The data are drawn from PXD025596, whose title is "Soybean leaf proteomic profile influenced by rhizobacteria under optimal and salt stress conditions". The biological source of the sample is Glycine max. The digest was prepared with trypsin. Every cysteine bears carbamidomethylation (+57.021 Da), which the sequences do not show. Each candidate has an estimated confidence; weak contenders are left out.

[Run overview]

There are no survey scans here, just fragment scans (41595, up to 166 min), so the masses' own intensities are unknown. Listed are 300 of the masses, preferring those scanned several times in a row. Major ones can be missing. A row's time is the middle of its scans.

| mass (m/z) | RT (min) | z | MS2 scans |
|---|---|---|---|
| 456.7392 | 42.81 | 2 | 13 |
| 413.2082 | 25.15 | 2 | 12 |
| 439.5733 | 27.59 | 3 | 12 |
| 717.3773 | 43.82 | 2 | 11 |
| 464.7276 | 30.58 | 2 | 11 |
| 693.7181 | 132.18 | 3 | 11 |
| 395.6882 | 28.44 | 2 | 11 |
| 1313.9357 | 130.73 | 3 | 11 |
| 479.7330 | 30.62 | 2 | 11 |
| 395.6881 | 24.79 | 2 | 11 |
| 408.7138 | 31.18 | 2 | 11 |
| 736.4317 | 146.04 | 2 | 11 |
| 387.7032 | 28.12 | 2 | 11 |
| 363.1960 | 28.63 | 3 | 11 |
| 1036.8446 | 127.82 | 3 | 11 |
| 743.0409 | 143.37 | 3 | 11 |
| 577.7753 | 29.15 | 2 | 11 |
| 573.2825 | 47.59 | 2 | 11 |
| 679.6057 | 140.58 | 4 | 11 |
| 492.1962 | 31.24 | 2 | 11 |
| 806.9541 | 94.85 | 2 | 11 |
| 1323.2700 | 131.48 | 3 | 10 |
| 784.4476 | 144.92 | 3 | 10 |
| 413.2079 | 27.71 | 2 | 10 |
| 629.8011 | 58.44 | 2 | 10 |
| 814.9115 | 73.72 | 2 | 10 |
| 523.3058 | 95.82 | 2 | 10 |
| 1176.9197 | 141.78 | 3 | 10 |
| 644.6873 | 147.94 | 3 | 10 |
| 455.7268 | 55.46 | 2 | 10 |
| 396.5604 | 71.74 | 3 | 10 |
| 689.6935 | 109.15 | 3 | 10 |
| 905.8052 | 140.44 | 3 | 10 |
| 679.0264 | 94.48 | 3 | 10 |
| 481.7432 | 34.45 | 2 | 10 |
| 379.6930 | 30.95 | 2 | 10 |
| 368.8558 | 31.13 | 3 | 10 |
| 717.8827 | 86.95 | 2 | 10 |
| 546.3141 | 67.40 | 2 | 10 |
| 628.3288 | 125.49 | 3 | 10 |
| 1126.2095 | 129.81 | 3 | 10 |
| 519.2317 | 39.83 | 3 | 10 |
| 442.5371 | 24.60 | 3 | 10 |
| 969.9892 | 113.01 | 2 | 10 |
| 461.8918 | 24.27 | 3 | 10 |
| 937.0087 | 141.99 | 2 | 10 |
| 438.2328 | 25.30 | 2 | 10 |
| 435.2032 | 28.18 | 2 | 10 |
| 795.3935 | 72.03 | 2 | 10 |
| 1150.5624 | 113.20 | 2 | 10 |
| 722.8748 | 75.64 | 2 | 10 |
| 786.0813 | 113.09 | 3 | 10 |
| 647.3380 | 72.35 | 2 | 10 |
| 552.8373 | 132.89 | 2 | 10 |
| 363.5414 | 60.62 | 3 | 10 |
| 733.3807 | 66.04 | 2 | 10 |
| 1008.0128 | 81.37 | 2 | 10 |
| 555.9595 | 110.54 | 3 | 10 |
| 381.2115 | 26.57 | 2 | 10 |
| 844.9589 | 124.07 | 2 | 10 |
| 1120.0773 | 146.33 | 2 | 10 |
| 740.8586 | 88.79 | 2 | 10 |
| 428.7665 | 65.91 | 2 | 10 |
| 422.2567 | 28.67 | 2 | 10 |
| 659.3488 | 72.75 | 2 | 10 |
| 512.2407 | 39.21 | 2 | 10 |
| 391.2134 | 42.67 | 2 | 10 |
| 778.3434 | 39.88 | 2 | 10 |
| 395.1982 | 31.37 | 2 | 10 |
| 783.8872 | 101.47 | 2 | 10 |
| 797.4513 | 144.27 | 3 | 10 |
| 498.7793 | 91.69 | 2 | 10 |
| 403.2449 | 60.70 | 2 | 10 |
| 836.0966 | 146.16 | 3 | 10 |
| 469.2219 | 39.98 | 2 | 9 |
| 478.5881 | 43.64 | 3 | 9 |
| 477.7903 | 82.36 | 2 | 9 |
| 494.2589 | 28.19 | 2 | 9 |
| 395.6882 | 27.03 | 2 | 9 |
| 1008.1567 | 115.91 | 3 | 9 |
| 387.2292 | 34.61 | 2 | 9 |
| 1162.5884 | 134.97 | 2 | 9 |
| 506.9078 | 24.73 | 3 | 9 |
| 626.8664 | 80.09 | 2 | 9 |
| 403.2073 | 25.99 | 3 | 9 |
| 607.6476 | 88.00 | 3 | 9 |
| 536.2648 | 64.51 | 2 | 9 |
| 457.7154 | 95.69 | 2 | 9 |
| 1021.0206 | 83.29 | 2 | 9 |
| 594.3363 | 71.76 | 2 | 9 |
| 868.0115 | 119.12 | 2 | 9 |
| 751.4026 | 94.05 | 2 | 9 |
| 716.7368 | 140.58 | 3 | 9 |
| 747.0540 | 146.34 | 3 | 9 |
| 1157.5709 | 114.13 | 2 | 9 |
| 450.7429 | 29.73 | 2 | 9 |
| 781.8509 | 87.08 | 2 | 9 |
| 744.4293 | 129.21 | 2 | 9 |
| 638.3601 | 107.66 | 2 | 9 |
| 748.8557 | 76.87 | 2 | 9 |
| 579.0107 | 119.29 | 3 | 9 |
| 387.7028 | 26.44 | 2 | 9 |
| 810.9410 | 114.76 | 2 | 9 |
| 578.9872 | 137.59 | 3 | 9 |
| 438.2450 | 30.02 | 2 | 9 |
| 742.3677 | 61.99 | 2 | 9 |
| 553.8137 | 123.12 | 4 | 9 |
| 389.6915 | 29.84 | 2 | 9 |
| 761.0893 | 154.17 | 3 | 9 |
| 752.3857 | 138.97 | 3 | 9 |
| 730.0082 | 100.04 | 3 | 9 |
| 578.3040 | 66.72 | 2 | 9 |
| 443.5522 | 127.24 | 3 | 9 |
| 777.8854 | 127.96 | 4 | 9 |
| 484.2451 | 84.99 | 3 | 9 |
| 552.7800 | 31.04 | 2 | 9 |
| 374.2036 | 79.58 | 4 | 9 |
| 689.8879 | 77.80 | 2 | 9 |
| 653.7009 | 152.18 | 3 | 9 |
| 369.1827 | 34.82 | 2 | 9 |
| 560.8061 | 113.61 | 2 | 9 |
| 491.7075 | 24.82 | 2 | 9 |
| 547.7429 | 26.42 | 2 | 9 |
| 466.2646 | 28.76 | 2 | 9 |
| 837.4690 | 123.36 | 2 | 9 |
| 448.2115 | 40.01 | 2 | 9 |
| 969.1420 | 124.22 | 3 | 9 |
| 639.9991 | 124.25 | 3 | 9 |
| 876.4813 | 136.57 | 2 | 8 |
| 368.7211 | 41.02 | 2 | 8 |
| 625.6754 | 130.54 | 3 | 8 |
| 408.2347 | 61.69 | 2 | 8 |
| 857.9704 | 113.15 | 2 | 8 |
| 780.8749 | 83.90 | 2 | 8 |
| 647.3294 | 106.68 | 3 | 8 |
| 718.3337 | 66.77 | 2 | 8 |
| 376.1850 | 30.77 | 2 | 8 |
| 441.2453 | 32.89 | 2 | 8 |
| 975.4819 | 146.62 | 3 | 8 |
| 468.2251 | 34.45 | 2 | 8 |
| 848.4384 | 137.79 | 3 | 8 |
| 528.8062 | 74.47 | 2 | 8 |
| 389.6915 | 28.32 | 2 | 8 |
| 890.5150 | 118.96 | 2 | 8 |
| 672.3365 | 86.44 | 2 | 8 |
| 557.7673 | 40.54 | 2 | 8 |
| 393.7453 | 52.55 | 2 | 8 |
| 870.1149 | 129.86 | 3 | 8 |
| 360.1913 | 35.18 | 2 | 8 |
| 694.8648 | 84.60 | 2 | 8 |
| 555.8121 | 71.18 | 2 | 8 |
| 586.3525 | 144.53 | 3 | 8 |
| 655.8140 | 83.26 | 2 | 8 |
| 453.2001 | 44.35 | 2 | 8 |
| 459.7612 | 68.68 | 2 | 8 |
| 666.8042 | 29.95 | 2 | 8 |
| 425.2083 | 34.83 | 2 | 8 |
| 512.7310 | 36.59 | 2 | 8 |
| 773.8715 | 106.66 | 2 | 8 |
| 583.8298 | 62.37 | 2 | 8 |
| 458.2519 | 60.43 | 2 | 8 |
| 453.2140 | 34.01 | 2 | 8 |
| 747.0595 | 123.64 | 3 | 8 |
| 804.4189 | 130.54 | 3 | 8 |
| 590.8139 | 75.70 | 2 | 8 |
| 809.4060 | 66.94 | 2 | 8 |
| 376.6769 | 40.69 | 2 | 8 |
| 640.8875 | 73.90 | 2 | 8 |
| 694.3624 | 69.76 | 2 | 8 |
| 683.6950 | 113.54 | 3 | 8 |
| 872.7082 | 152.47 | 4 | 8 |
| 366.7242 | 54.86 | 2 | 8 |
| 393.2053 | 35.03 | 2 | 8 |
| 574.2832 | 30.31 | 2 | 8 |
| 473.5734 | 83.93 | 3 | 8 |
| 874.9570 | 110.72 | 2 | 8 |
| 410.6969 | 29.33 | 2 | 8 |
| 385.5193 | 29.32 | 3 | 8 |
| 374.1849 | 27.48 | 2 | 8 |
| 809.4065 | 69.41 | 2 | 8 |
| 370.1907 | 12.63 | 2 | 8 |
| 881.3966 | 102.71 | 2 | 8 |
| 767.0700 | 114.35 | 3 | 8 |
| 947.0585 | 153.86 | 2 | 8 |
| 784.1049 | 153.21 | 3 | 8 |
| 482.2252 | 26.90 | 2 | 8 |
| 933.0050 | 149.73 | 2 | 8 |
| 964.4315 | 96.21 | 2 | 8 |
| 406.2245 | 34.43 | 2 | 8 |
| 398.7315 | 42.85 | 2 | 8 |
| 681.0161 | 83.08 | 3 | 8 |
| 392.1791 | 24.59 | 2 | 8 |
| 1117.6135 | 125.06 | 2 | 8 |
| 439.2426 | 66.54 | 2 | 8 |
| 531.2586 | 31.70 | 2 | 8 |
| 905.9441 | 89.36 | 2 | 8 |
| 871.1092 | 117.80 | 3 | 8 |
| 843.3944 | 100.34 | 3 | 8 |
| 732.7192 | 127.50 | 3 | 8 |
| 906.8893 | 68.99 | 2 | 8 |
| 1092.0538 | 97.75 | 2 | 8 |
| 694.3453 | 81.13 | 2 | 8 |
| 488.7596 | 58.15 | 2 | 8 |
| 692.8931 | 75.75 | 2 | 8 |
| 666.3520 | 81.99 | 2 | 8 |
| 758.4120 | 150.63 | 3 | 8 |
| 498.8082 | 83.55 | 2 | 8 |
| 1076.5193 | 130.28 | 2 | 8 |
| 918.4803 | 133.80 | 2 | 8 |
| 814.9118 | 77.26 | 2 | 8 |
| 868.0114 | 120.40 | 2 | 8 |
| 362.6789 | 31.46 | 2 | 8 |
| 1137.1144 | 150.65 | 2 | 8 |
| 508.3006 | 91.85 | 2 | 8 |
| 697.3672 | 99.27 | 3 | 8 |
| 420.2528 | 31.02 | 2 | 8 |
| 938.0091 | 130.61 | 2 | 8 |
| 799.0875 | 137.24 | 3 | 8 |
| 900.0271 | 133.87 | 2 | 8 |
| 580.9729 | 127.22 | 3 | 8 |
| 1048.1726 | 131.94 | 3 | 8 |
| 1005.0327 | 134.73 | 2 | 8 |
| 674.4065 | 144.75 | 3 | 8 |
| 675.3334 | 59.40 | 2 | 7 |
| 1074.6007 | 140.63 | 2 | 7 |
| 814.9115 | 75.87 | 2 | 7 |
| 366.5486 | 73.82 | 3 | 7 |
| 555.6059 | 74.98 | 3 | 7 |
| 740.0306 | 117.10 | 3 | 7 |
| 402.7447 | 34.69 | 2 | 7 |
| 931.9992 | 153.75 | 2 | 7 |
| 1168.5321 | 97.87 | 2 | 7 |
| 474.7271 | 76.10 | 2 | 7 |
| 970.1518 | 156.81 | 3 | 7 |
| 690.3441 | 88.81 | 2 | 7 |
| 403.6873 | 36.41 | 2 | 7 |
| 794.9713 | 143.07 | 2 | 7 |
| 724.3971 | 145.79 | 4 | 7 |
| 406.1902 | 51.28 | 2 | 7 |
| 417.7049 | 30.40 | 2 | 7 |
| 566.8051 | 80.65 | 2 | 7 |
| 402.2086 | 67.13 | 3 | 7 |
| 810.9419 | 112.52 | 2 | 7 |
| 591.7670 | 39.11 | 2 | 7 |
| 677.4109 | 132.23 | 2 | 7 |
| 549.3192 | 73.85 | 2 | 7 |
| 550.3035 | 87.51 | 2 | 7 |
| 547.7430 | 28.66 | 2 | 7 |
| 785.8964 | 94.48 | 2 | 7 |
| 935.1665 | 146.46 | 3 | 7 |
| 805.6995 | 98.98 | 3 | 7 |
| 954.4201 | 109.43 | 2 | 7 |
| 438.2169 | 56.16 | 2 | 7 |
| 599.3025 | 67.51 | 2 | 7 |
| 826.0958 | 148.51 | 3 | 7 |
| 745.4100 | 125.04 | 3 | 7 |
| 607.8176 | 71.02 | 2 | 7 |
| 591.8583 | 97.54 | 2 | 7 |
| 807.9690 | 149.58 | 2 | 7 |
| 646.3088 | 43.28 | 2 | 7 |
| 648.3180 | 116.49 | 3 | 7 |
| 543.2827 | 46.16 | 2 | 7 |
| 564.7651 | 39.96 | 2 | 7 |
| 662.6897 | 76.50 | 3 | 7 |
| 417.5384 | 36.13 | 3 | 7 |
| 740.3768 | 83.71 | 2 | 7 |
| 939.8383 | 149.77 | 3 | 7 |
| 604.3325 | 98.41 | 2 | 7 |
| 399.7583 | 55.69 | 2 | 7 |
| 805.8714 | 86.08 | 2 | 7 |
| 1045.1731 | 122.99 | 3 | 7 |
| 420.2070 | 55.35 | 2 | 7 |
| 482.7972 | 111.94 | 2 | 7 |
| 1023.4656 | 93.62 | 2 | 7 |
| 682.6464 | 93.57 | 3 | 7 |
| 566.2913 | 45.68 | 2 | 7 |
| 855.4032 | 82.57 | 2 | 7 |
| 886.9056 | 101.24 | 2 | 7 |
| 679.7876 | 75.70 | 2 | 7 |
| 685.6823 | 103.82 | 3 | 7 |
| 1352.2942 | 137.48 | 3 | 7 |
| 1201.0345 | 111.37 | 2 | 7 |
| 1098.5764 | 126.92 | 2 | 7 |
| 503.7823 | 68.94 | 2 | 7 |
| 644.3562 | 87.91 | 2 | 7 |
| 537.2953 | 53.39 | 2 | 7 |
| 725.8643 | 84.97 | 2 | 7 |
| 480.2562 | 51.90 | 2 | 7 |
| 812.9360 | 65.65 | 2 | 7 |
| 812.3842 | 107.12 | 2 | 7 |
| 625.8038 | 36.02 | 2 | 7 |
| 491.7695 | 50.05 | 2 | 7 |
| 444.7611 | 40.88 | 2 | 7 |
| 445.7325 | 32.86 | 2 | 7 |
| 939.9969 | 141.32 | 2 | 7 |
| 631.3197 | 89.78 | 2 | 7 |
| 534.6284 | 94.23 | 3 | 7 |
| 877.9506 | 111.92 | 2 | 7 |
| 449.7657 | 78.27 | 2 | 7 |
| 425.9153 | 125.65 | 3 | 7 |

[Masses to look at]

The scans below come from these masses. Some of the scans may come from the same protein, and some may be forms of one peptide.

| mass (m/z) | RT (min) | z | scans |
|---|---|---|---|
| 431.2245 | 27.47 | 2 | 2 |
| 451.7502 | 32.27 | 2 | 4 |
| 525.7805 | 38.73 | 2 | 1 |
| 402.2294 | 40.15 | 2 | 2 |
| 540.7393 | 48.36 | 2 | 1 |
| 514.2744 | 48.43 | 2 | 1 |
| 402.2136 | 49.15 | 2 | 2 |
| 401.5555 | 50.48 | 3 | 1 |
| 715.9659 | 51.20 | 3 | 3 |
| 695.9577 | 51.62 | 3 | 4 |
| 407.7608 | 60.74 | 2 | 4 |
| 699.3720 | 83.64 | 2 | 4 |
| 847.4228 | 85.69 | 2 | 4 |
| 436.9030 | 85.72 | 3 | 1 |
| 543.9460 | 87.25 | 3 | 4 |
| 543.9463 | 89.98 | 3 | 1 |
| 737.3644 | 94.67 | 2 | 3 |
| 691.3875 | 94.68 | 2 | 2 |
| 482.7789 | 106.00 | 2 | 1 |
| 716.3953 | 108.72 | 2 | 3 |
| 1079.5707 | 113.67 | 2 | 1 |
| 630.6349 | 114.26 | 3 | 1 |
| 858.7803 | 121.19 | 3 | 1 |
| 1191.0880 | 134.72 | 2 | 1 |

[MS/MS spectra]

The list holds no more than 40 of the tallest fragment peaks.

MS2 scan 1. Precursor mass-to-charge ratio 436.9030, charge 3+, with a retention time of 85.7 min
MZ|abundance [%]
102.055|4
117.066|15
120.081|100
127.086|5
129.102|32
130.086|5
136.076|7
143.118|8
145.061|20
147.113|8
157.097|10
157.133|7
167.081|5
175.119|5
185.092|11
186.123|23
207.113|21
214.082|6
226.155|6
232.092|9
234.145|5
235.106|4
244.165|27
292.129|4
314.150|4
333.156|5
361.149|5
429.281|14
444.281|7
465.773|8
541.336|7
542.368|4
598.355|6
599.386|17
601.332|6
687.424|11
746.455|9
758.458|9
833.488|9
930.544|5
Fragment annotation:
mz,ion
147.11,y1 +K
244.17,y2 +P
429.28,y4 +GK
542.37,y5 +L
599.39,y6 +G
746.46,y7 +F
833.49,y8 +S
930.54,y9 +P
465.77,y9++
145.06,b2 +SG
232.09,b3 +S
129.10,y1-H2O
130.09,y1-NH3
226.16,y2-H2O
214.08,b3-H2O
361.15,b4-H2O
117.07,a2
157.10,internal-PS-CO
167.08,internal-PS-H2O
185.09,internal-PS
186.12,internal-GK
207.11,internal-SF-CO
235.11,internal-SF
292.13,internal-GSF
120.08,immonium F
Interpretation: SGSFPSFGLGKPK - secure, 99%
From: NAD(P)-binding domain-containing protein (LOC100790239, I1LQL6)

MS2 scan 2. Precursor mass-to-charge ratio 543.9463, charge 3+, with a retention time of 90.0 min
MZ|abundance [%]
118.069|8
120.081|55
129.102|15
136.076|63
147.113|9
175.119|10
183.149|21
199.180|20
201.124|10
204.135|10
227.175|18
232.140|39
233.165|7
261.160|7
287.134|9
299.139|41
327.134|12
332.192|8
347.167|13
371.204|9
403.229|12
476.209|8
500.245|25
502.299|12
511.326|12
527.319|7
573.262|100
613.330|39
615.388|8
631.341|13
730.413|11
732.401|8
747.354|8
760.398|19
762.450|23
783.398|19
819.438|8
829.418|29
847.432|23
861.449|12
Fragment annotation:
mz,ion
175.12,y1 +R
232.14,y2 +G
347.17,y3 +D
476.21,y4 +E
573.26,y5 +P
287.13,y5++
783.40,y7 +PI
371.20,b3 +RVD
500.25,b4 +E
613.33,b5 +L
760.40,b6 +F
847.43,b7 +S
120.08,b2-NH3++
829.42,b7-H2O
732.40,a6
819.44,a7
233.17,internal-LF-CO
261.16,internal-LF
Interpretation: RVDELFSPIPEDGR - secure, 99%
From: NAD(P)-binding domain-containing protein (LOC100790239, I1LQL6)
Probable co-eluting peptide: YYFLVANAK (2+), giving y1 147.11, b2 327.13, y3 332.19, y4 403.23, y5 502.30, y7 762.45

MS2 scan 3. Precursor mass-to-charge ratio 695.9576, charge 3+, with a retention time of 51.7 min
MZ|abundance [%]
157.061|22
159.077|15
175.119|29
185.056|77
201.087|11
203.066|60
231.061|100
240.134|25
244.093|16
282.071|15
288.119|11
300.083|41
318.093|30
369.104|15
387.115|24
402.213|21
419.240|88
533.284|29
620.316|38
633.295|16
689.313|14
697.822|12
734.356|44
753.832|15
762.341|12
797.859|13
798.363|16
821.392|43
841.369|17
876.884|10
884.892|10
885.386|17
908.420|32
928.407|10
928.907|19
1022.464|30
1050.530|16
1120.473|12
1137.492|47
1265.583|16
Fragment annotation:
mz,ion
175.12,y1 +R
419.24,y3 +PF
533.28,y4 +N
620.32,y5 +S
734.36,y6 +N
821.39,y7 +S
908.42,y8 +S
1022.46,y9 +N
1137.49,y10 +D
1265.58,y11 +K
633.30,y11++
697.82,y12++ +E
762.34,y13++ +E
797.86,y14++ +A
841.37,y15++ +S
884.89,y16++ +S
928.41,y17++ +S
231.06,b2 +DD
318.09,b3 +S
402.21,y3-NH3
1120.47,y10-NH3
753.83,y13-NH3++
300.08,b3-H2O
387.12,b4-H2O
203.07,a2
159.08,internal-SA
201.09,internal-AE
288.12,internal-SAE
798.36,y14++ isotope
885.39,y16++ isotope
928.91,y17++ isotope
Interpretation: DDSSSAEEKDNSSNSNPFR - secure, 99%
From: a variant or close relative of NAD(P)-binding domain-containing protein (LOC100790239, I1LQL6)

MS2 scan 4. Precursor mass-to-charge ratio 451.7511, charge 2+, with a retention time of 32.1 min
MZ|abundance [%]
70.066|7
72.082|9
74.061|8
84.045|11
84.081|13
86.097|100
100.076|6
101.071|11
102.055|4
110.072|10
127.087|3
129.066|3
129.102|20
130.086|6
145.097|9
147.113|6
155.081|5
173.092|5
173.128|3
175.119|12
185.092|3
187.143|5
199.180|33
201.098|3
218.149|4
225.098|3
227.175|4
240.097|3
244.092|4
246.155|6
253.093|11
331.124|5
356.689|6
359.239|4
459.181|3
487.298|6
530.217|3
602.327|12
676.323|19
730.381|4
Fragment annotation:
mz,ion
147.11,y1 +K
218.15,y2 +A
676.32,y6
227.18,b2 +II
129.10,y1-H2O
130.09,y1-NH3
199.18,a2
244.09,internal-NE
331.12,internal-SNE
459.18,internal-SNEQ
84.05,immonium E-H2O
84.08,immonium K-NH3
86.10,immonium L/I
101.07,immonium Q
102.06,immonium E
Interpretation: IISNEQAK - probable, 90%
From: NAD(P)-binding domain-containing protein (LOC100790239, I1LQL6)

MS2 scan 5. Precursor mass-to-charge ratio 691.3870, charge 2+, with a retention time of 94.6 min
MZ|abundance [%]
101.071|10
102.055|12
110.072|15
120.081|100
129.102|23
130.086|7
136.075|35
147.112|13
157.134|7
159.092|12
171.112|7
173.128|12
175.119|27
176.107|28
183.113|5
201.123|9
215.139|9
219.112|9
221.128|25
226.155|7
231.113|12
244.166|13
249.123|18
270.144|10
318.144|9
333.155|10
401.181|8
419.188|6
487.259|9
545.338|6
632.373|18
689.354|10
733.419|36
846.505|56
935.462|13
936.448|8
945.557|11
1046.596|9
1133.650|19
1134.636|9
Fragment annotation:
mz,ion
175.12,y1 +R
545.34,y5
632.37,y6 +S
733.42,y7 +T
846.51,y8 +L
1133.65,y11 +STV
249.12,b2 +FT
231.11,b2-H2O
318.14,b3-H2O
419.19,b4-H2O
221.13,a2
173.13,internal-TV-CO
183.11,internal-TV-H2O
201.12,internal-TV
215.14,internal-LT
120.08,immonium F
Interpretation: FTSTVLTSTGVLR - secure, 99%
From: Uncharacterized protein (LOC100812416, I1MBZ5)

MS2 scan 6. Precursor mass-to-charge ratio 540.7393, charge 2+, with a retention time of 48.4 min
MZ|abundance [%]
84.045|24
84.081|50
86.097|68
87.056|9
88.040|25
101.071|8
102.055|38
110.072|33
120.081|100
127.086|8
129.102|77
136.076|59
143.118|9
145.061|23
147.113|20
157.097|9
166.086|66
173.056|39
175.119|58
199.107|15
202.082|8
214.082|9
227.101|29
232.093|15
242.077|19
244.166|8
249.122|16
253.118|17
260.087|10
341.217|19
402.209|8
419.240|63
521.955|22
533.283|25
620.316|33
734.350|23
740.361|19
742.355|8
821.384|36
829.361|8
Fragment annotation:
mz,ion
175.12,y1 +R
419.24,y3 +PF
533.28,y4 +N
620.32,y5 +S
821.38,y7 +SN
173.06,b2 +DG
260.09,b3 +S
402.21,y3-NH3
242.08,b3-H2O
88.04,a1
145.06,a2
232.09,a3
202.08,internal-SN
87.06,immonium N
120.08,immonium F
Interpretation: DGSSNSNPFR - secure, 99%
From: NAD(P)-binding domain-containing protein (LOC100790239, I1LQL6)

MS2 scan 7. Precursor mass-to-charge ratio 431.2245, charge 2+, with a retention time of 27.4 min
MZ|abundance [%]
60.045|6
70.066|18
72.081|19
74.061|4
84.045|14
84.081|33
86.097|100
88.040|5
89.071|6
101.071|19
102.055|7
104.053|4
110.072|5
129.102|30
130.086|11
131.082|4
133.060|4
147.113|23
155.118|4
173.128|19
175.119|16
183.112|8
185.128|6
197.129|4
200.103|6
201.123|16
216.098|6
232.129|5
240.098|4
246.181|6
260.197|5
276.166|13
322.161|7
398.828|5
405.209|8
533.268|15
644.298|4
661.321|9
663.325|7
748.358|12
Fragment annotation:
mz,ion
175.12,y1 +R
276.17,y2 +T
405.21,y3 +E
533.27,y4 +Q
661.32,y5 +Q
748.36,y6 +S
201.12,b2 +LS
644.30,y5-NH3
322.16,y5-H2O++
183.11,b2-H2O
173.13,a2
216.10,internal-SQ
60.05,immonium S
74.06,immonium T
84.05,immonium E-H2O
86.10,immonium L/I
101.07,immonium Q
102.06,immonium E
Interpretation: LSQQETR - secure, 99%
From: a variant or close relative of NAD(P)-binding domain-containing protein (LOC100790239, I1LQL6)

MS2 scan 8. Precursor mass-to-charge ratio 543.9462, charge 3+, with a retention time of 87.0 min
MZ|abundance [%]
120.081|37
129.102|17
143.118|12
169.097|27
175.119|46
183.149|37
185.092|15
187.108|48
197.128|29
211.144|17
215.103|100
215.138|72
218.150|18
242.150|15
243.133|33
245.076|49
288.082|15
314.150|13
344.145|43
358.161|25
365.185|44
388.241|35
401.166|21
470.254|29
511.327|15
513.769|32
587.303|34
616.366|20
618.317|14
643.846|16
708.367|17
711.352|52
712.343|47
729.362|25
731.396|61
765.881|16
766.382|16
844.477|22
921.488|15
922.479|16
Fragment annotation:
mz,ion
175.12,y1 +R
388.24,y3 +GR
729.36,y6 +PED
365.19,y6++
470.25,y8++ +PI
513.77,y9++ +S
587.30,y10++ +F
643.85,y11++ +L
708.37,y12++ +E
765.88,y13++ +D
215.10,b2 +VD
344.15,b3 +E
243.13,y4-H2O++
711.35,y6-H2O
712.34,y6-NH3
921.49,y8-H2O
922.48,y8-NH3
187.11,a2
183.15,internal-PI-CO
185.09,internal-SP
211.14,internal-PI
245.08,internal-DE
358.16,internal-DEL
120.08,immonium F
766.38,y13++ isotope
Interpretation: VDELFSPIPEDGRR - secure, 99%
From: NAD(P)-binding domain-containing protein (LOC100790239, I1LQL6)

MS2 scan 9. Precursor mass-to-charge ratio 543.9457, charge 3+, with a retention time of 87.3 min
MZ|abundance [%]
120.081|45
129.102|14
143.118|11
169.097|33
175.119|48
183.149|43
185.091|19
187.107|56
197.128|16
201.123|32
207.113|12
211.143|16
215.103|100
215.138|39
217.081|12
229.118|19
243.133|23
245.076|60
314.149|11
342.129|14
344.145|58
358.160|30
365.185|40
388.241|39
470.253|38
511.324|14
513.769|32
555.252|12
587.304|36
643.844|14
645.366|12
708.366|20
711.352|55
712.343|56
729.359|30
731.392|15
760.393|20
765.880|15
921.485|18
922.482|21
The same precursor as scan 8 and at about the same time. The peaks in common include scan 8's y6, y6++, y8++, y9++, y10++, y11++, y12++ and y13++.
Fragment annotation:
mz,ion
175.12,y1 +R
388.24,y3 +GR
729.36,y6 +PED
365.19,y6++
470.25,y8++ +PI
513.77,y9++ +S
587.30,y10++ +F
643.84,y11++ +L
708.37,y12++ +E
765.88,y13++ +D
215.10,b2 +VD
344.15,b3 +E
243.13,y4-H2O++
711.35,y6-H2O
712.34,y6-NH3
921.49,y8-H2O
187.11,a2
183.15,internal-PI-CO
185.09,internal-SP
211.14,internal-PI
217.08,internal-DE-CO
245.08,internal-DE
342.13,internal-PED
358.16,internal-DEL
555.25,internal-PEDGR
120.08,immonium F
922.48,y8-H2O isotope
Interpretation: VDELFSPIPEDGRR - secure, 99%
From: NAD(P)-binding domain-containing protein (LOC100790239, I1LQL6)

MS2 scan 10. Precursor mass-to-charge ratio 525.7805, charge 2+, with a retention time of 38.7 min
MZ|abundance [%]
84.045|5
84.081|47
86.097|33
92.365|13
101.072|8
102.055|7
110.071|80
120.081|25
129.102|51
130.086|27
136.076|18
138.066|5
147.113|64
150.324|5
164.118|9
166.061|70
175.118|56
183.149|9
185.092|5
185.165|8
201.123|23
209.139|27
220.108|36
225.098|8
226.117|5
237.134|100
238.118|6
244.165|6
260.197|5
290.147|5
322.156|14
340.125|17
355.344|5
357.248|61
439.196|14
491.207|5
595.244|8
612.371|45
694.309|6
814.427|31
Fragment annotation:
mz,ion
147.11,y1 +K
260.20,y2 +L
357.25,y3 +P
612.37,y6 +PSA
814.43,y8 +SD
237.13,b2 +VH
439.20,b4 +SD
694.31,b7 +PSA
129.10,y1-H2O
130.09,y1-NH3
209.14,a2
185.09,internal-PS
225.10,internal-HS
340.13,internal-HSD
84.08,immonium K-NH3
86.10,immonium L/I
110.07,immonium H
Interpretation: VHSDPSAPLK - secure, 99%
From: a variant or close relative of NAD(P)-binding domain-containing protein (LOC100790239, I1LQL6)

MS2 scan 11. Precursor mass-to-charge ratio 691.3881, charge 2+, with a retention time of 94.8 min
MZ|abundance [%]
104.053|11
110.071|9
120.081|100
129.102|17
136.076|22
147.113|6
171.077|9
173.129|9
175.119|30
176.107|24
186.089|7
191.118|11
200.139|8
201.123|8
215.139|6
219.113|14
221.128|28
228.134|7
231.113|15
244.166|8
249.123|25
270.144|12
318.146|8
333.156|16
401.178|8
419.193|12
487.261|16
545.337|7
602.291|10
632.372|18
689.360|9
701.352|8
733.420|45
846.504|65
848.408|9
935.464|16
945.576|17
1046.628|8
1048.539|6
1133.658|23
The same precursor as scan 5 and at about the same time. Shared peaks include that scan's b2, y1, y5, y6, y7, y8 and y11.
Fragment annotation:
mz,ion
175.12,y1 +R
545.34,y5
632.37,y6 +S
733.42,y7 +T
846.50,y8 +L
945.58,y9 +V
1046.63,y10 +T
1133.66,y11 +S
249.12,b2 +FT
231.11,b2-H2O
318.15,b3-H2O
419.19,b4-H2O
221.13,a2
173.13,internal-TV-CO
201.12,internal-TV
215.14,internal-LT
120.08,immonium F
Interpretation: FTSTVLTSTGVLR - secure, 99%
From: Uncharacterized protein (LOC100812416, I1MBZ5)

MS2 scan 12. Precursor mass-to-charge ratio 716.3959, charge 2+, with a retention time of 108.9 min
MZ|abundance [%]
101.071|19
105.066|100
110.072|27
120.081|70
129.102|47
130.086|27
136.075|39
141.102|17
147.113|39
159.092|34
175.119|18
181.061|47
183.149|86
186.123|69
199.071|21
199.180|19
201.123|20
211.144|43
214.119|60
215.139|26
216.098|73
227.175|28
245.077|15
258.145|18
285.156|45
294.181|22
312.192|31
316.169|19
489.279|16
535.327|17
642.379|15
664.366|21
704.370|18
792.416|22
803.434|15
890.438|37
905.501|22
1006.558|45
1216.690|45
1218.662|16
Fragment annotation:
mz,ion
147.11,y1 +K
535.33,y4 +FLQ
664.37,y5 +E
792.42,y6 +Q
905.50,y7 +I
1006.56,y8 +T
1216.69,y10 +PL
216.10,b2 +SQ
129.10,y1-H2O
130.09,y1-NH3
258.15,y2-NH3
199.07,b2-NH3
285.16,a3
294.18,internal-PLT-H2O
312.19,internal-PLT
101.07,immonium Q
120.08,immonium F
Interpretation: SQPLTIQEFLQK - secure, 99%
From: NAD(P)-binding domain-containing protein (LOC100790239, I1LQL6)

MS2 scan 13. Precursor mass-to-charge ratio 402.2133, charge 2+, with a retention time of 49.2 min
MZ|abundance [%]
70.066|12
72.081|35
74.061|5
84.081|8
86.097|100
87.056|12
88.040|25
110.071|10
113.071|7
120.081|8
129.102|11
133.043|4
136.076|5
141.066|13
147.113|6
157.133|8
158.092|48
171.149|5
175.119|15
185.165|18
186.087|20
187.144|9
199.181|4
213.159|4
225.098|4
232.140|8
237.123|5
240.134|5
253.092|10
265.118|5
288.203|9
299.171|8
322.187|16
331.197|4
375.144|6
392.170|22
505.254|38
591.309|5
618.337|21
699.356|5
Fragment annotation:
mz,ion
175.12,y1 +R
232.14,y2 +G
392.17,y3 +C
505.25,y4 +L
618.34,y5 +L
186.09,b2 +NA
299.17,b3 +L
375.14,y3-NH3
87.06,a1
158.09,a2
86.10,immonium L/I
133.04,immonium C(cam)
Interpretation: NALLCGR - favoured, 75%; or NAILCGR - outside chance, 20%
From: Uncharacterized protein (LOC100812416, I1MBZ5)

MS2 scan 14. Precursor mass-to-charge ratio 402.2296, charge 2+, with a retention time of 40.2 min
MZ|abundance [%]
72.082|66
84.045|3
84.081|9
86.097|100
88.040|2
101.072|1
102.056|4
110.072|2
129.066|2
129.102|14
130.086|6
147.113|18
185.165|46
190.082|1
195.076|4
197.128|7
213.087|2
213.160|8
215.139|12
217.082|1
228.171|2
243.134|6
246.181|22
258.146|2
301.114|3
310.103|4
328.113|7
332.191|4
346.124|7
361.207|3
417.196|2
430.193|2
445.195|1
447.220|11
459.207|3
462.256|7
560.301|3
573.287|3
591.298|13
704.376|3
Fragment annotation:
mz,ion
147.11,y1 +K
246.18,y2 +V
361.21,y3 +D
462.26,y4 +T
591.30,y5 +E
704.38,y6 +I
213.16,b2 +VI
129.10,y1-H2O
130.09,y1-NH3
228.17,y2-H2O
573.29,y5-H2O
185.17,a2
215.14,internal-IE-CO
217.08,internal-TD
243.13,internal-IE
328.11,internal-ETD-H2O
346.12,internal-ETD
445.20,internal-ETDV
459.21,internal-IETD
72.08,immonium V
84.05,immonium E-H2O
84.08,immonium K-NH3
86.10,immonium L/I
88.04,immonium D
102.06,immonium E
Interpretation: VIETDVK - secure, 99%
From: NAD(P)-binding domain-containing protein (LOC100790239, I1LQL6)

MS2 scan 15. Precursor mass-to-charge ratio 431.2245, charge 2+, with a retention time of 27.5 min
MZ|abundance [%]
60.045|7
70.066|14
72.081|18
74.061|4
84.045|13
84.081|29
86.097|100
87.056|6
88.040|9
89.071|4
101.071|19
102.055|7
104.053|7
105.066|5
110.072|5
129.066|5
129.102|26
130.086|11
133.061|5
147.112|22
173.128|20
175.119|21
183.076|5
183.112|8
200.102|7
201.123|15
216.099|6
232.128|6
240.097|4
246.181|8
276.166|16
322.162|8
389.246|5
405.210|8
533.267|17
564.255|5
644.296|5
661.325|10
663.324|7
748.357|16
The same precursor as scan 7 and at about the same time. The peaks in common include that scan's b2, y1, y2, y3, y4, y5 and y6.
Fragment annotation:
mz,ion
175.12,y1 +R
276.17,y2 +T
405.21,y3 +E
533.27,y4 +Q
661.33,y5 +Q
748.36,y6 +S
201.12,b2 +LS
644.30,y5-NH3
322.16,y5-H2O++
183.11,b2-H2O
173.13,a2
216.10,internal-SQ
60.05,immonium S
74.06,immonium T
84.05,immonium E-H2O
86.10,immonium L/I
101.07,immonium Q
102.06,immonium E
Interpretation: LSQQETR - secure, 99%
From: a variant or close relative of NAD(P)-binding domain-containing protein (LOC100790239, I1LQL6)

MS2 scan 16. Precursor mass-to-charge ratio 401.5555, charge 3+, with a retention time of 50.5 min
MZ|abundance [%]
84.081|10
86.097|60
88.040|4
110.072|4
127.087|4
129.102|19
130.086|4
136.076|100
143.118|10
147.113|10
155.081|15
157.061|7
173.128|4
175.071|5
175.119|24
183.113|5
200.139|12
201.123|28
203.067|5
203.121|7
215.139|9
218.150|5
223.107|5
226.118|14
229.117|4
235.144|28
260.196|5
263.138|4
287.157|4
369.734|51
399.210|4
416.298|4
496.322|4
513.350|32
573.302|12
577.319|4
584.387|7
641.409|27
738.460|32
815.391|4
Fragment annotation:
mz,ion
175.12,y1 +R
416.30,y3 +LK
513.35,y4 +P
584.39,y5 +A
641.41,y6 +G
738.46,y7 +P
369.73,y7++
263.14,b2 +VY
200.14,y3-NH3++
496.32,y4-NH3
235.14,a2
127.09,internal-PG-CO
155.08,internal-PG
175.07,internal-SD-CO
203.07,internal-SD
226.12,internal-PGA
84.08,immonium K-NH3
86.10,immonium L/I
88.04,immonium D
136.08,immonium Y
Interpretation: VYSDPGAPLKR - secure, 99%
From: NAD(P)-binding domain-containing protein (LOC100790239, I1LQL6)

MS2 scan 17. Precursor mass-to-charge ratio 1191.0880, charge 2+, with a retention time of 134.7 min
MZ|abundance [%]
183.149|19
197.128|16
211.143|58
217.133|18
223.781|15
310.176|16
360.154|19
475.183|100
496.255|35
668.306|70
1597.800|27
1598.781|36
Fragment annotation:
mz,ion
310.18,y2 +YK
496.26,y3 +W
668.31,y5 +GD
1597.80,y14
211.14,b2 +IP
183.15,a2
197.13,internal-PV
360.15,internal-PFD
475.18,internal-PFDD
Interpretation: IPVPFDDPAGDYTVLIGDWYK - probable, 90%
From: Uncharacterized protein (LOC100812416, I1MBZ5)

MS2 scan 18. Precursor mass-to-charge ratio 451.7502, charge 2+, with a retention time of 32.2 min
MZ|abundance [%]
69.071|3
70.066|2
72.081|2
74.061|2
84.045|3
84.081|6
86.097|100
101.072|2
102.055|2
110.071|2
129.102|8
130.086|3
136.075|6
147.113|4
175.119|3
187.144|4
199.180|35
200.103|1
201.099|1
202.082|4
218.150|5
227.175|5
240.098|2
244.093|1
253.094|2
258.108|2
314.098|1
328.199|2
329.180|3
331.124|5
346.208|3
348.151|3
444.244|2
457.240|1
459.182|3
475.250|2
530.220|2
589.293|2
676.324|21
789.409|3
Same precursor as scan 4 and at about the same time. Recurring here: scan 4's b2, y1, y2 and y6.
Fragment annotation:
mz,ion
147.11,y1 +K
218.15,y2 +A
346.21,y3 +Q
475.25,y4 +E
589.29,y5 +N
676.32,y6 +S
789.41,y7 +I
227.18,b2 +II
129.10,y1-H2O
130.09,y1-NH3
328.20,y3-H2O
329.18,y3-NH3
457.24,y4-H2O
199.18,a2
200.10,internal-QA
202.08,internal-SN
240.10,internal-EQ-H2O
244.09,internal-NE
258.11,internal-EQ
331.12,internal-SNE
459.18,internal-SNEQ
84.05,immonium E-H2O
84.08,immonium K-NH3
86.10,immonium L/I
101.07,immonium Q
102.06,immonium E
Interpretation: IISNEQAK - secure, 99%
From: NAD(P)-binding domain-containing protein (LOC100790239, I1LQL6)

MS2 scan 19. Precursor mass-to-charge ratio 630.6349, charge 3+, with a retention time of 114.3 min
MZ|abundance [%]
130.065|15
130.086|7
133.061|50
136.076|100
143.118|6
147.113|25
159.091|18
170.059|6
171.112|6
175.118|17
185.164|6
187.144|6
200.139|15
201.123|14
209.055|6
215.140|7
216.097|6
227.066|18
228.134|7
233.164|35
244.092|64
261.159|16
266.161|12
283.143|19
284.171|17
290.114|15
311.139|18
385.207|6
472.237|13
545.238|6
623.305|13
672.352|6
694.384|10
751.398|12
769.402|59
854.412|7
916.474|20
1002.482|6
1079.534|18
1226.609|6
Fragment annotation:
mz,ion
147.11,y1 +K
284.17,y2 +H
472.24,y4 +GM
672.35,y6 +SL
769.40,y7 +P
385.21,y7++
916.47,y8 +F
1079.53,y9 +Y
1226.61,y10 +F
244.09,b2 +DQ
130.09,y1-NH3
266.16,y2-H2O
751.40,y7-H2O
227.07,b2-NH3
216.10,a2
143.12,internal-IG-CO
171.11,internal-IG
201.12,internal-SL
283.14,internal-YF-CO
311.14,internal-YF
136.08,immonium Y
Interpretation: DQIGSYFYFPSLGMHK - secure, 99%
From: a variant or close relative of Uncharacterized protein (LOC100812416, I1MBZ5)

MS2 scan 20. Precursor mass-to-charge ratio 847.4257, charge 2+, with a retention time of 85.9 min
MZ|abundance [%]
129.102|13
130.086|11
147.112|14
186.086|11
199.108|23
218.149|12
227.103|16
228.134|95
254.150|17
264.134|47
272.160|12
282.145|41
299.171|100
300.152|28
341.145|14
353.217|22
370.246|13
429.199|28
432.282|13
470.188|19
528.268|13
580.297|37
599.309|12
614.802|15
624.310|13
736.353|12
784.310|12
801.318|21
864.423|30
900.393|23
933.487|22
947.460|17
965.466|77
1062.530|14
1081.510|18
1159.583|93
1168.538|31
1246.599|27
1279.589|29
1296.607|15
Fragment annotation:
mz,ion
147.11,y1 +K
218.15,y2 +A
432.28,y4 +TI
1081.51,y10
1168.54,y11 +S
1296.61,y12 +Q
228.13,b2 +LN
299.17,b3 +A
129.10,y1-H2O
130.09,y1-NH3
1279.59,y12-NH3
282.15,b3-NH3
Interpretation: LNAVQSSFDNADTIAK - secure, 99%
From: NAD(P)-binding domain-containing protein (LOC100790239, I1LQL6)

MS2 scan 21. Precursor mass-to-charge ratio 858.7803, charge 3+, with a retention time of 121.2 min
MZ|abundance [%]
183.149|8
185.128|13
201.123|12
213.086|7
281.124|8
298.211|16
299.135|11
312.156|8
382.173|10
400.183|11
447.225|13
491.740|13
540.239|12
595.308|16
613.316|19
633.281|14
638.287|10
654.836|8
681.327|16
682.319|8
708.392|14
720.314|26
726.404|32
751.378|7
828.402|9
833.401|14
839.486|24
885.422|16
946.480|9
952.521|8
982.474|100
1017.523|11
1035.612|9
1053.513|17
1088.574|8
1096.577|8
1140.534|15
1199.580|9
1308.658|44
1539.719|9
Fragment annotation:
mz,ion
447.23,y4
681.33,y6 +SF
828.40,y7 +F
885.42,y8 +G
982.47,y9 +P
491.74,y9++
1053.51,y10 +A
1140.53,y11 +S
1539.72,y15
613.32,b6
726.40,b7 +L
839.49,b8 +I
1035.61,b10 +PV
595.31,b6-H2O
708.39,b7-H2O
183.15,a2
213.09,internal-PD
281.12,internal-PSN-H2O
299.14,internal-PSN
312.16,internal-PDV
382.17,internal-FSF
400.18,internal-PSNT
Interpretation: IPDVTSLIPVPSNTSAPGFSFGNTR - probable, 90%
From: a variant or close relative of NAD(P)-binding domain-containing protein (LOC100790239, I1LQL6)
Probable co-eluting peptide: SINPDEAVAYGAAVQAAILSGEGNEK (3+), giving b2 201.12, y6 633.28, y7 720.31, y8 833.40, y9 946.48, y10 1017.52

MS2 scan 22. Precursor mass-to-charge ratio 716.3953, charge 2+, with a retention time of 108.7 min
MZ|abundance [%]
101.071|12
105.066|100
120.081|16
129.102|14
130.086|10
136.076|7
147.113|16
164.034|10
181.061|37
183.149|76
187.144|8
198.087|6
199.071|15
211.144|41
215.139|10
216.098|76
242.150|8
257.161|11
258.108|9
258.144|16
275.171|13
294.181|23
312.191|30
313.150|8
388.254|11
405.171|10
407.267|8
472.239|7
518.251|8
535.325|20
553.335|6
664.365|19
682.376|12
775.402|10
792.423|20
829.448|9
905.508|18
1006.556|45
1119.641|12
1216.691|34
The same precursor as scan 12 and at about the same time. The peaks in common include scan 12's b2, y1, y4, y5, y6, y7, y8 and y10.
Fragment annotation:
mz,ion
147.11,y1 +K
275.17,y2 +Q
388.25,y3 +L
535.33,y4 +F
664.37,y5 +E
792.42,y6 +Q
905.51,y7 +I
1006.56,y8 +T
1119.64,y9 +L
1216.69,y10 +P
216.10,b2 +SQ
313.15,b3 +P
129.10,y1-H2O
130.09,y1-NH3
257.16,y2-H2O
258.14,y2-NH3
775.40,y6-NH3
198.09,b2-H2O
199.07,b2-NH3
183.15,internal-PL-CO
187.14,internal-LT-CO
211.14,internal-PL
215.14,internal-LT
242.15,internal-IQ
258.11,internal-QE
294.18,internal-PLT-H2O
312.19,internal-PLT
472.24,internal-TIQE
553.34,internal-PLTIQ
682.38,internal-PLTIQE
101.07,immonium Q
120.08,immonium F
Interpretation: SQPLTIQEFLQK - secure, 99%
From: NAD(P)-binding domain-containing protein (LOC100790239, I1LQL6)

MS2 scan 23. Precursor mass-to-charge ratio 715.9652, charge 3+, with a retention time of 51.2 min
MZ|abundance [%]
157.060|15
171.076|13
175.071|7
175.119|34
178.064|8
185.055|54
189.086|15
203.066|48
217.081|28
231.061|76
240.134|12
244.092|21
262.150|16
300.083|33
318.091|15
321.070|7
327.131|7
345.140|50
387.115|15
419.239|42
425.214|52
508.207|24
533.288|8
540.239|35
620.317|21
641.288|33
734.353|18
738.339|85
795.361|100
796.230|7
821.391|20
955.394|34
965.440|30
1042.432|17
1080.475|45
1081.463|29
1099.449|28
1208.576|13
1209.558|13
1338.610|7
Compared with scan 6, the neutral mass is about 1065.41 Da heavier. The peaks in common include scan 6's y1, y3, y4, y5 and y7.
Fragment annotation:
mz,ion
175.12,y1 +R
419.24,y3 +PF
533.29,y4 +N
620.32,y5 +S
734.35,y6 +N
821.39,y7 +S
965.44,y9 +GS
1080.48,y10 +D
1208.58,y11 +K
231.06,b2 +DD
318.09,b3 +S
300.08,b3-H2O
387.12,b4-H2O
203.07,a2
Interpretation: DDSSSSTEEKDGSSNSNPFR - secure, 99%
From: NAD(P)-binding domain-containing protein (LOC100790239, I1LQL6)

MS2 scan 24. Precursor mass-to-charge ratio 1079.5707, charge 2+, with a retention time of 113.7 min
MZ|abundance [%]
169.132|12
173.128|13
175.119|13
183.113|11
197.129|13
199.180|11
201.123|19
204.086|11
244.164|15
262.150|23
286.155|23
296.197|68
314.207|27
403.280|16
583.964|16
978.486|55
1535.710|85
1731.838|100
Fragment annotation:
mz,ion
175.12,y1 +R
978.49,y9
1535.71,y15
1731.84,y17 +PV
201.12,b2 +IS
314.21,b3 +L
183.11,b2-H2O
296.20,b3-H2O
173.13,a2
169.13,internal-PV-CO
197.13,internal-PV
Interpretation: ISLIPVPSNTSAPGFSFGNPR - probable, 90%
From: NAD(P)-binding domain-containing protein (LOC100790239, I1LQL6)

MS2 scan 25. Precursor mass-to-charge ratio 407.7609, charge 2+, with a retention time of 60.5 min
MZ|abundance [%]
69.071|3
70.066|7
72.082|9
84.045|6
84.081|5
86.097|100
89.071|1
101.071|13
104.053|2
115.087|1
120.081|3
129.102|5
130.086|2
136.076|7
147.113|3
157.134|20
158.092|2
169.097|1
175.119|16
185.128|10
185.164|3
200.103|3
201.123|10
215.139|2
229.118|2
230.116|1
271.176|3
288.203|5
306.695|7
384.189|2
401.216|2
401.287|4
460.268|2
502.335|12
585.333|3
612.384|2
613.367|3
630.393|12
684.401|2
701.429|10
Fragment annotation:
mz,ion
175.12,y1 +R
288.20,y2 +L
401.29,y3 +L
502.34,y4 +T
630.39,y5 +Q
701.43,y6 +A
185.13,b2 +IA
158.09,y1-NH3
271.18,y2-NH3
612.38,y5-H2O
613.37,y5-NH3
306.70,y5-H2O++
684.40,y6-NH3
157.13,a2
200.10,internal-AQ
215.14,internal-TL
230.12,internal-QT
84.05,immonium Q-NH3
86.10,immonium L/I
101.07,immonium Q
Interpretation: IAQTLLR - secure, 99%
From: NAD(P)-binding domain-containing protein (LOC100790239, I1LQL6)

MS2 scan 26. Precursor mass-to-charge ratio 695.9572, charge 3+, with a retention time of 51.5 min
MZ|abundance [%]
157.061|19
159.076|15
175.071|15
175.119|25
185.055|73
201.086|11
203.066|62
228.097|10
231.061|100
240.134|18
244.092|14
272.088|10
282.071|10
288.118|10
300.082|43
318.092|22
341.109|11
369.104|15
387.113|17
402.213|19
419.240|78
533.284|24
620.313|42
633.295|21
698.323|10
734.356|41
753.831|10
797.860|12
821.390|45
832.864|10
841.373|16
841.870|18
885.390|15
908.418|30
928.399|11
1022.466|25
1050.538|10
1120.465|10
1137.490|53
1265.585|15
Same precursor as scan 3 and at about the same time. The peaks in common include scan 3's y8, y9, y10, y11, y11++, y14++, y15++ and y17++.
Fragment annotation:
mz,ion
175.12,y1 +R
419.24,y3 +PF
533.28,y4 +N
620.31,y5 +S
734.36,y6 +N
821.39,y7 +S
908.42,y8 +S
1022.47,y9 +N
1137.49,y10 +D
1265.59,y11 +K
633.30,y11++
797.86,y14++ +AEE
841.37,y15++ +S
928.40,y17++ +SS
231.06,b2 +DD
318.09,b3 +S
402.21,y3-NH3
1120.47,y10-NH3
753.83,y13-NH3++
832.86,y15-NH3++
300.08,b3-H2O
387.11,b4-H2O
203.07,a2
157.06,internal-SS-H2O
159.08,internal-SA
175.07,internal-SS
201.09,internal-AE
288.12,internal-SAE
841.87,y15++ isotope
Interpretation: DDSSSAEEKDNSSNSNPFR - secure, 99%
From: a variant or close relative of NAD(P)-binding domain-containing protein (LOC100790239, I1LQL6)

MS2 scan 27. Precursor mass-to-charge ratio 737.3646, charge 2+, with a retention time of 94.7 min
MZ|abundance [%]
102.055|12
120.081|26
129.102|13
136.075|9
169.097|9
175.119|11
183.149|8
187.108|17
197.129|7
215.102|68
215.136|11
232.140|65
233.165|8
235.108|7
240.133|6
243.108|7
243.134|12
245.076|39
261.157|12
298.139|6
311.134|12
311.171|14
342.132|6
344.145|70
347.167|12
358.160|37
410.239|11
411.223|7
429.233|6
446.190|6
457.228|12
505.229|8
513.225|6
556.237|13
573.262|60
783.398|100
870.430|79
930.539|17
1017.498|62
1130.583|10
Compared with scan 9, this peptide measures about 156.10 Da lighter. Shared peaks include scan 9's b2, b3 and y1. Shifted by that mass: scan 9's y3 to 232.14 (y2 here), y6 to 573.26 (y5 here).
Fragment annotation:
mz,ion
175.12,y1 +R
232.14,y2 +G
347.17,y3 +D
573.26,y5 +PE
783.40,y7 +PI
870.43,y8 +S
1017.50,y9 +F
1130.58,y10 +L
215.10,b2 +VD
344.15,b3 +E
457.23,b4 +L
556.24,y5-NH3
187.11,a2
429.23,a4
233.17,internal-LF-CO
235.11,internal-FS
243.13,internal-EL
245.08,internal-DE
261.16,internal-LF
358.16,internal-DEL
505.23,internal-DELF
102.06,immonium E
120.08,immonium F
Interpretation: VDELFSPIPEDGR - secure, 99%
From: NAD(P)-binding domain-containing protein (LOC100790239, I1LQL6)

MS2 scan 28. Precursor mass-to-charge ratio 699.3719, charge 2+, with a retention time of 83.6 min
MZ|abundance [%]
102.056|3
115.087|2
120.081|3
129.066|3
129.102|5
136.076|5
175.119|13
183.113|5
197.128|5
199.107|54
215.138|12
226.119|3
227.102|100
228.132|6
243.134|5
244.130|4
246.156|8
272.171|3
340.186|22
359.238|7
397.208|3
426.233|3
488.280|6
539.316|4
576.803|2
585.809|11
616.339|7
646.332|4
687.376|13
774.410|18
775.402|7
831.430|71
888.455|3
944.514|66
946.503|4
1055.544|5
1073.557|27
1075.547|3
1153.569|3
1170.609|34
Fragment annotation:
mz,ion
175.12,y1 +R
246.16,y2 +A
359.24,y3 +L
488.28,y4 +E
616.34,y5 +Q
687.38,y6 +A
774.41,y7 +S
831.43,y8 +G
944.51,y9 +L
1073.56,y10 +E
1170.61,y11 +P
585.81,y11++
129.07,b2 +AG
228.13,b3 +V
1055.54,y10-H2O
576.80,y11-H2O++
197.13,internal-VP
199.11,internal-PE-CO
215.14,internal-EL-CO
227.10,internal-PE
243.13,internal-EL
340.19,internal-PEL
397.21,internal-PELG
102.06,immonium E
Interpretation: AGVPELGSAQELAR - secure, 99%
From: a variant or close relative of NAD(P)-binding domain-containing protein (LOC100790239, I1LQL6)

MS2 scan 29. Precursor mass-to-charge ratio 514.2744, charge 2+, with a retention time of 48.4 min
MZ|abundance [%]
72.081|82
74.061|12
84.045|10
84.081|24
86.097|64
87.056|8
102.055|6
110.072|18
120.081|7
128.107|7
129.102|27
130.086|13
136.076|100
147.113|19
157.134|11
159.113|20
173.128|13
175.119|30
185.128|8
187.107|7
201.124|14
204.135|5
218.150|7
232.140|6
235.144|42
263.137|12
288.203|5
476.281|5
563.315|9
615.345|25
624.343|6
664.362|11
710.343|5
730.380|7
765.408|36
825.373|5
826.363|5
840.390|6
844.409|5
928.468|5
Fragment annotation:
mz,ion
175.12,y1 +R
288.20,y2 +I
476.28,y4 +TS
563.32,y5 +S
664.36,y6 +T
765.41,y7 +T
928.47,y8 +Y
263.14,b2 +VY
235.14,a2
173.13,internal-SI-CO
201.12,internal-SI
72.08,immonium V
74.06,immonium T
86.10,immonium L/I
136.08,immonium Y
Interpretation: VYTTSTSIR - secure, 99%
From: Uncharacterized protein (LOC100812416, I1MBZ5)

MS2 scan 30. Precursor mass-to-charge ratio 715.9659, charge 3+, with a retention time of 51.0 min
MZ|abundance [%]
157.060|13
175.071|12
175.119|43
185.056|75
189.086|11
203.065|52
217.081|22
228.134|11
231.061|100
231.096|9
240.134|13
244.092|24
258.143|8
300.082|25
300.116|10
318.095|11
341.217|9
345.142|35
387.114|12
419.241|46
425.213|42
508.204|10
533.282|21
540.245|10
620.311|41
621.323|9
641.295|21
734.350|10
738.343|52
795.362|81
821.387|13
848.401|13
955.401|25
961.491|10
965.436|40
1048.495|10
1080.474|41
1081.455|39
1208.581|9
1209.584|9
Same precursor as scan 23 and at about the same time. Shared peaks include scan 23's y3, y4, y5, y6, y7, y9, y10 and y11.
Fragment annotation:
mz,ion
175.12,y1 +R
419.24,y3 +PF
533.28,y4 +N
620.31,y5 +S
734.35,y6 +N
821.39,y7 +S
965.44,y9 +GS
1080.47,y10 +D
1208.58,y11 +K
231.06,b2 +DD
318.10,b3 +S
300.08,b3-H2O
387.11,b4-H2O
203.07,a2
157.06,internal-SS-H2O
175.07,internal-SS
189.09,internal-ST
231.10,internal-TE
240.13,internal-EK-H2O
258.14,internal-EK
1209.58,y11 isotope
Interpretation: DDSSSSTEEKDGSSNSNPFR - secure, 99%
From: NAD(P)-binding domain-containing protein (LOC100790239, I1LQL6)

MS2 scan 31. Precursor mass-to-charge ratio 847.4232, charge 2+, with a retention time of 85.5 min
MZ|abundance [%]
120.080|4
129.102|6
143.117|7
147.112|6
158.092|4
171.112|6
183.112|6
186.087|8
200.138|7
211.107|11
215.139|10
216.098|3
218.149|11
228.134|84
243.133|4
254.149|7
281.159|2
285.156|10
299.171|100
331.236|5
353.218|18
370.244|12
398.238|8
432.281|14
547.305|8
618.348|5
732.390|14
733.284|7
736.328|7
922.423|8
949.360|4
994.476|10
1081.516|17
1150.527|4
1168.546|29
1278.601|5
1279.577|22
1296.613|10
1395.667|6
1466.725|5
The same precursor as scan 20 and at about the same time. Recurring here: scan 20's b2, b3, y1, y2, y4, y10, y11 and y12.
Fragment annotation:
mz,ion
147.11,y1 +K
218.15,y2 +A
331.24,y3 +I
432.28,y4 +T
547.31,y5 +D
618.35,y6 +A
732.39,y7 +N
994.48,y9 +FD
1081.52,y10 +S
1168.55,y11 +S
1296.61,y12 +Q
1395.67,y13 +V
1466.73,y14 +A
228.13,b2 +LN
299.17,b3 +A
398.24,b4 +V
129.10,y1-H2O
1150.53,y11-H2O
1278.60,y12-H2O
1279.58,y12-NH3
211.11,b2-NH3
281.16,b3-H2O
200.14,a2
370.24,a4
143.12,internal-AV-CO
158.09,internal-NA-CO
171.11,internal-AV
186.09,internal-NA
215.14,internal-TI
216.10,internal-QS
285.16,internal-NAV
120.08,immonium F
Interpretation: LNAVQSSFDNADTIAK - secure, 99%
From: NAD(P)-binding domain-containing protein (LOC100790239, I1LQL6)

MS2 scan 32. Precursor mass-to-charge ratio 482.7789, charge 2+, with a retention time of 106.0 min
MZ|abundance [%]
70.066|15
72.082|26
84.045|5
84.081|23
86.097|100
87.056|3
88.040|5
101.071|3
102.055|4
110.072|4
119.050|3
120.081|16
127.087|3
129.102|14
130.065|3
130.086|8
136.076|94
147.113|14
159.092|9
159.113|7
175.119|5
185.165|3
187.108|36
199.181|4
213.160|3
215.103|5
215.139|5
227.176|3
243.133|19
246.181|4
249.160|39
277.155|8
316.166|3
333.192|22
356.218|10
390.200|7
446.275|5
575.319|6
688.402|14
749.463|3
Fragment annotation:
mz,ion
147.11,y1 +K
333.19,y2 +W
446.28,y3 +I
575.32,y4 +E
688.40,y5 +I
277.16,b2 +YL
129.10,y1-H2O
130.09,y1-NH3
316.17,y2-NH3
249.16,a2
199.18,internal-LI-CO
215.14,internal-IE-CO
227.18,internal-LI
243.13,internal-IE
356.22,internal-LIE
84.05,immonium E-H2O
84.08,immonium K-NH3
86.10,immonium L/I
102.06,immonium E
136.08,immonium Y
159.09,immonium W
Interpretation: YLIEIWK - secure, 99%
From: tyrosine--tRNA ligase (LOC100812345, I1LHP2)

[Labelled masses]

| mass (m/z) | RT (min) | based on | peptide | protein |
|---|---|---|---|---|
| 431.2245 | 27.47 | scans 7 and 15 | LSQQETR | a variant or close relative of NAD(P)-binding domain-containing protein (I1LQL6) |
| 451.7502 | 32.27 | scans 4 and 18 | IISNEQAK | NAD(P)-binding domain-containing protein (I1LQL6) |
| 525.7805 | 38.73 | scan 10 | VHSDPSAPLK | a variant or close relative of NAD(P)-binding domain-containing protein (I1LQL6) |
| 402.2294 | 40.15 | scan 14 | VIETDVK | NAD(P)-binding domain-containing protein (I1LQL6) |
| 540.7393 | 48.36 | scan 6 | DGSSNSNPFR | NAD(P)-binding domain-containing protein (I1LQL6) |
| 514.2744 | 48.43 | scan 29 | VYTTSTSIR | Uncharacterized protein (I1MBZ5) |
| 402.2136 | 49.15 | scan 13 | NALLCGR (I or L uncertain) | Uncharacterized protein (I1MBZ5) |
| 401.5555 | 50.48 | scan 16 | VYSDPGAPLKR | NAD(P)-binding domain-containing protein (I1LQL6) |
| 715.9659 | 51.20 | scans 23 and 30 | DDSSSSTEEKDGSSNSNPFR | NAD(P)-binding domain-containing protein (I1LQL6) |
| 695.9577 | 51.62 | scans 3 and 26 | DDSSSAEEKDNSSNSNPFR | a variant or close relative of NAD(P)-binding domain-containing protein (I1LQL6) |
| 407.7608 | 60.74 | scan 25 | IAQTLLR | NAD(P)-binding domain-containing protein (I1LQL6) |
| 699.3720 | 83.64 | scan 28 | AGVPELGSAQELAR | a variant or close relative of NAD(P)-binding domain-containing protein (I1LQL6) |
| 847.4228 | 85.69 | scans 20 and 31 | LNAVQSSFDNADTIAK | NAD(P)-binding domain-containing protein (I1LQL6) |
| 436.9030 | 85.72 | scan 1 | SGSFPSFGLGKPK | NAD(P)-binding domain-containing protein (I1LQL6) |
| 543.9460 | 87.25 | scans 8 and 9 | VDELFSPIPEDGRR | NAD(P)-binding domain-containing protein (I1LQL6) |
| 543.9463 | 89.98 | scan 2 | RVDELFSPIPEDGR | NAD(P)-binding domain-containing protein (I1LQL6) |
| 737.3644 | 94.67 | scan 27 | VDELFSPIPEDGR | NAD(P)-binding domain-containing protein (I1LQL6) |
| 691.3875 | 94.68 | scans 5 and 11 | FTSTVLTSTGVLR | Uncharacterized protein (I1MBZ5) |
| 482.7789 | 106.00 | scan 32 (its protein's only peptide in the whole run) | YLIEIWK | tyrosine--tRNA ligase (I1LHP2) (rests on one peptide) |
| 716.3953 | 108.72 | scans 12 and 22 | SQPLTIQEFLQK | NAD(P)-binding domain-containing protein (I1LQL6) |
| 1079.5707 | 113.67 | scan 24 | ISLIPVPSNTSAPGFSFGNPR | NAD(P)-binding domain-containing protein (I1LQL6) |
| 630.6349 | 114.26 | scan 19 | DQIGSYFYFPSLGMHK | a variant or close relative of Uncharacterized protein (I1MBZ5) |
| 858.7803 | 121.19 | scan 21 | IPDVTSLIPVPSNTSAPGFSFGNTR | a variant or close relative of NAD(P)-binding domain-containing protein (I1LQL6) |
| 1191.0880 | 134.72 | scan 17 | IPVPFDDPAGDYTVLIGDWYK | Uncharacterized protein (I1MBZ5) |

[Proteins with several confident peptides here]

- Scans 1, 2, 3, 4, 6, 7, 8, 9, 10, 12, 14, 15, 16, 18, 20, 21, 22, 23, 24, 25, 26, 27, 28, 30 and 31: 18 peptides of NAD(P)-binding domain-containing protein (LOC100790239, I1LQL6) or of its close relatives.
- Scans 5, 11, 13, 17, 19 and 29: 5 peptides of Uncharacterized protein (LOC100812416, I1MBZ5) or of its close relatives.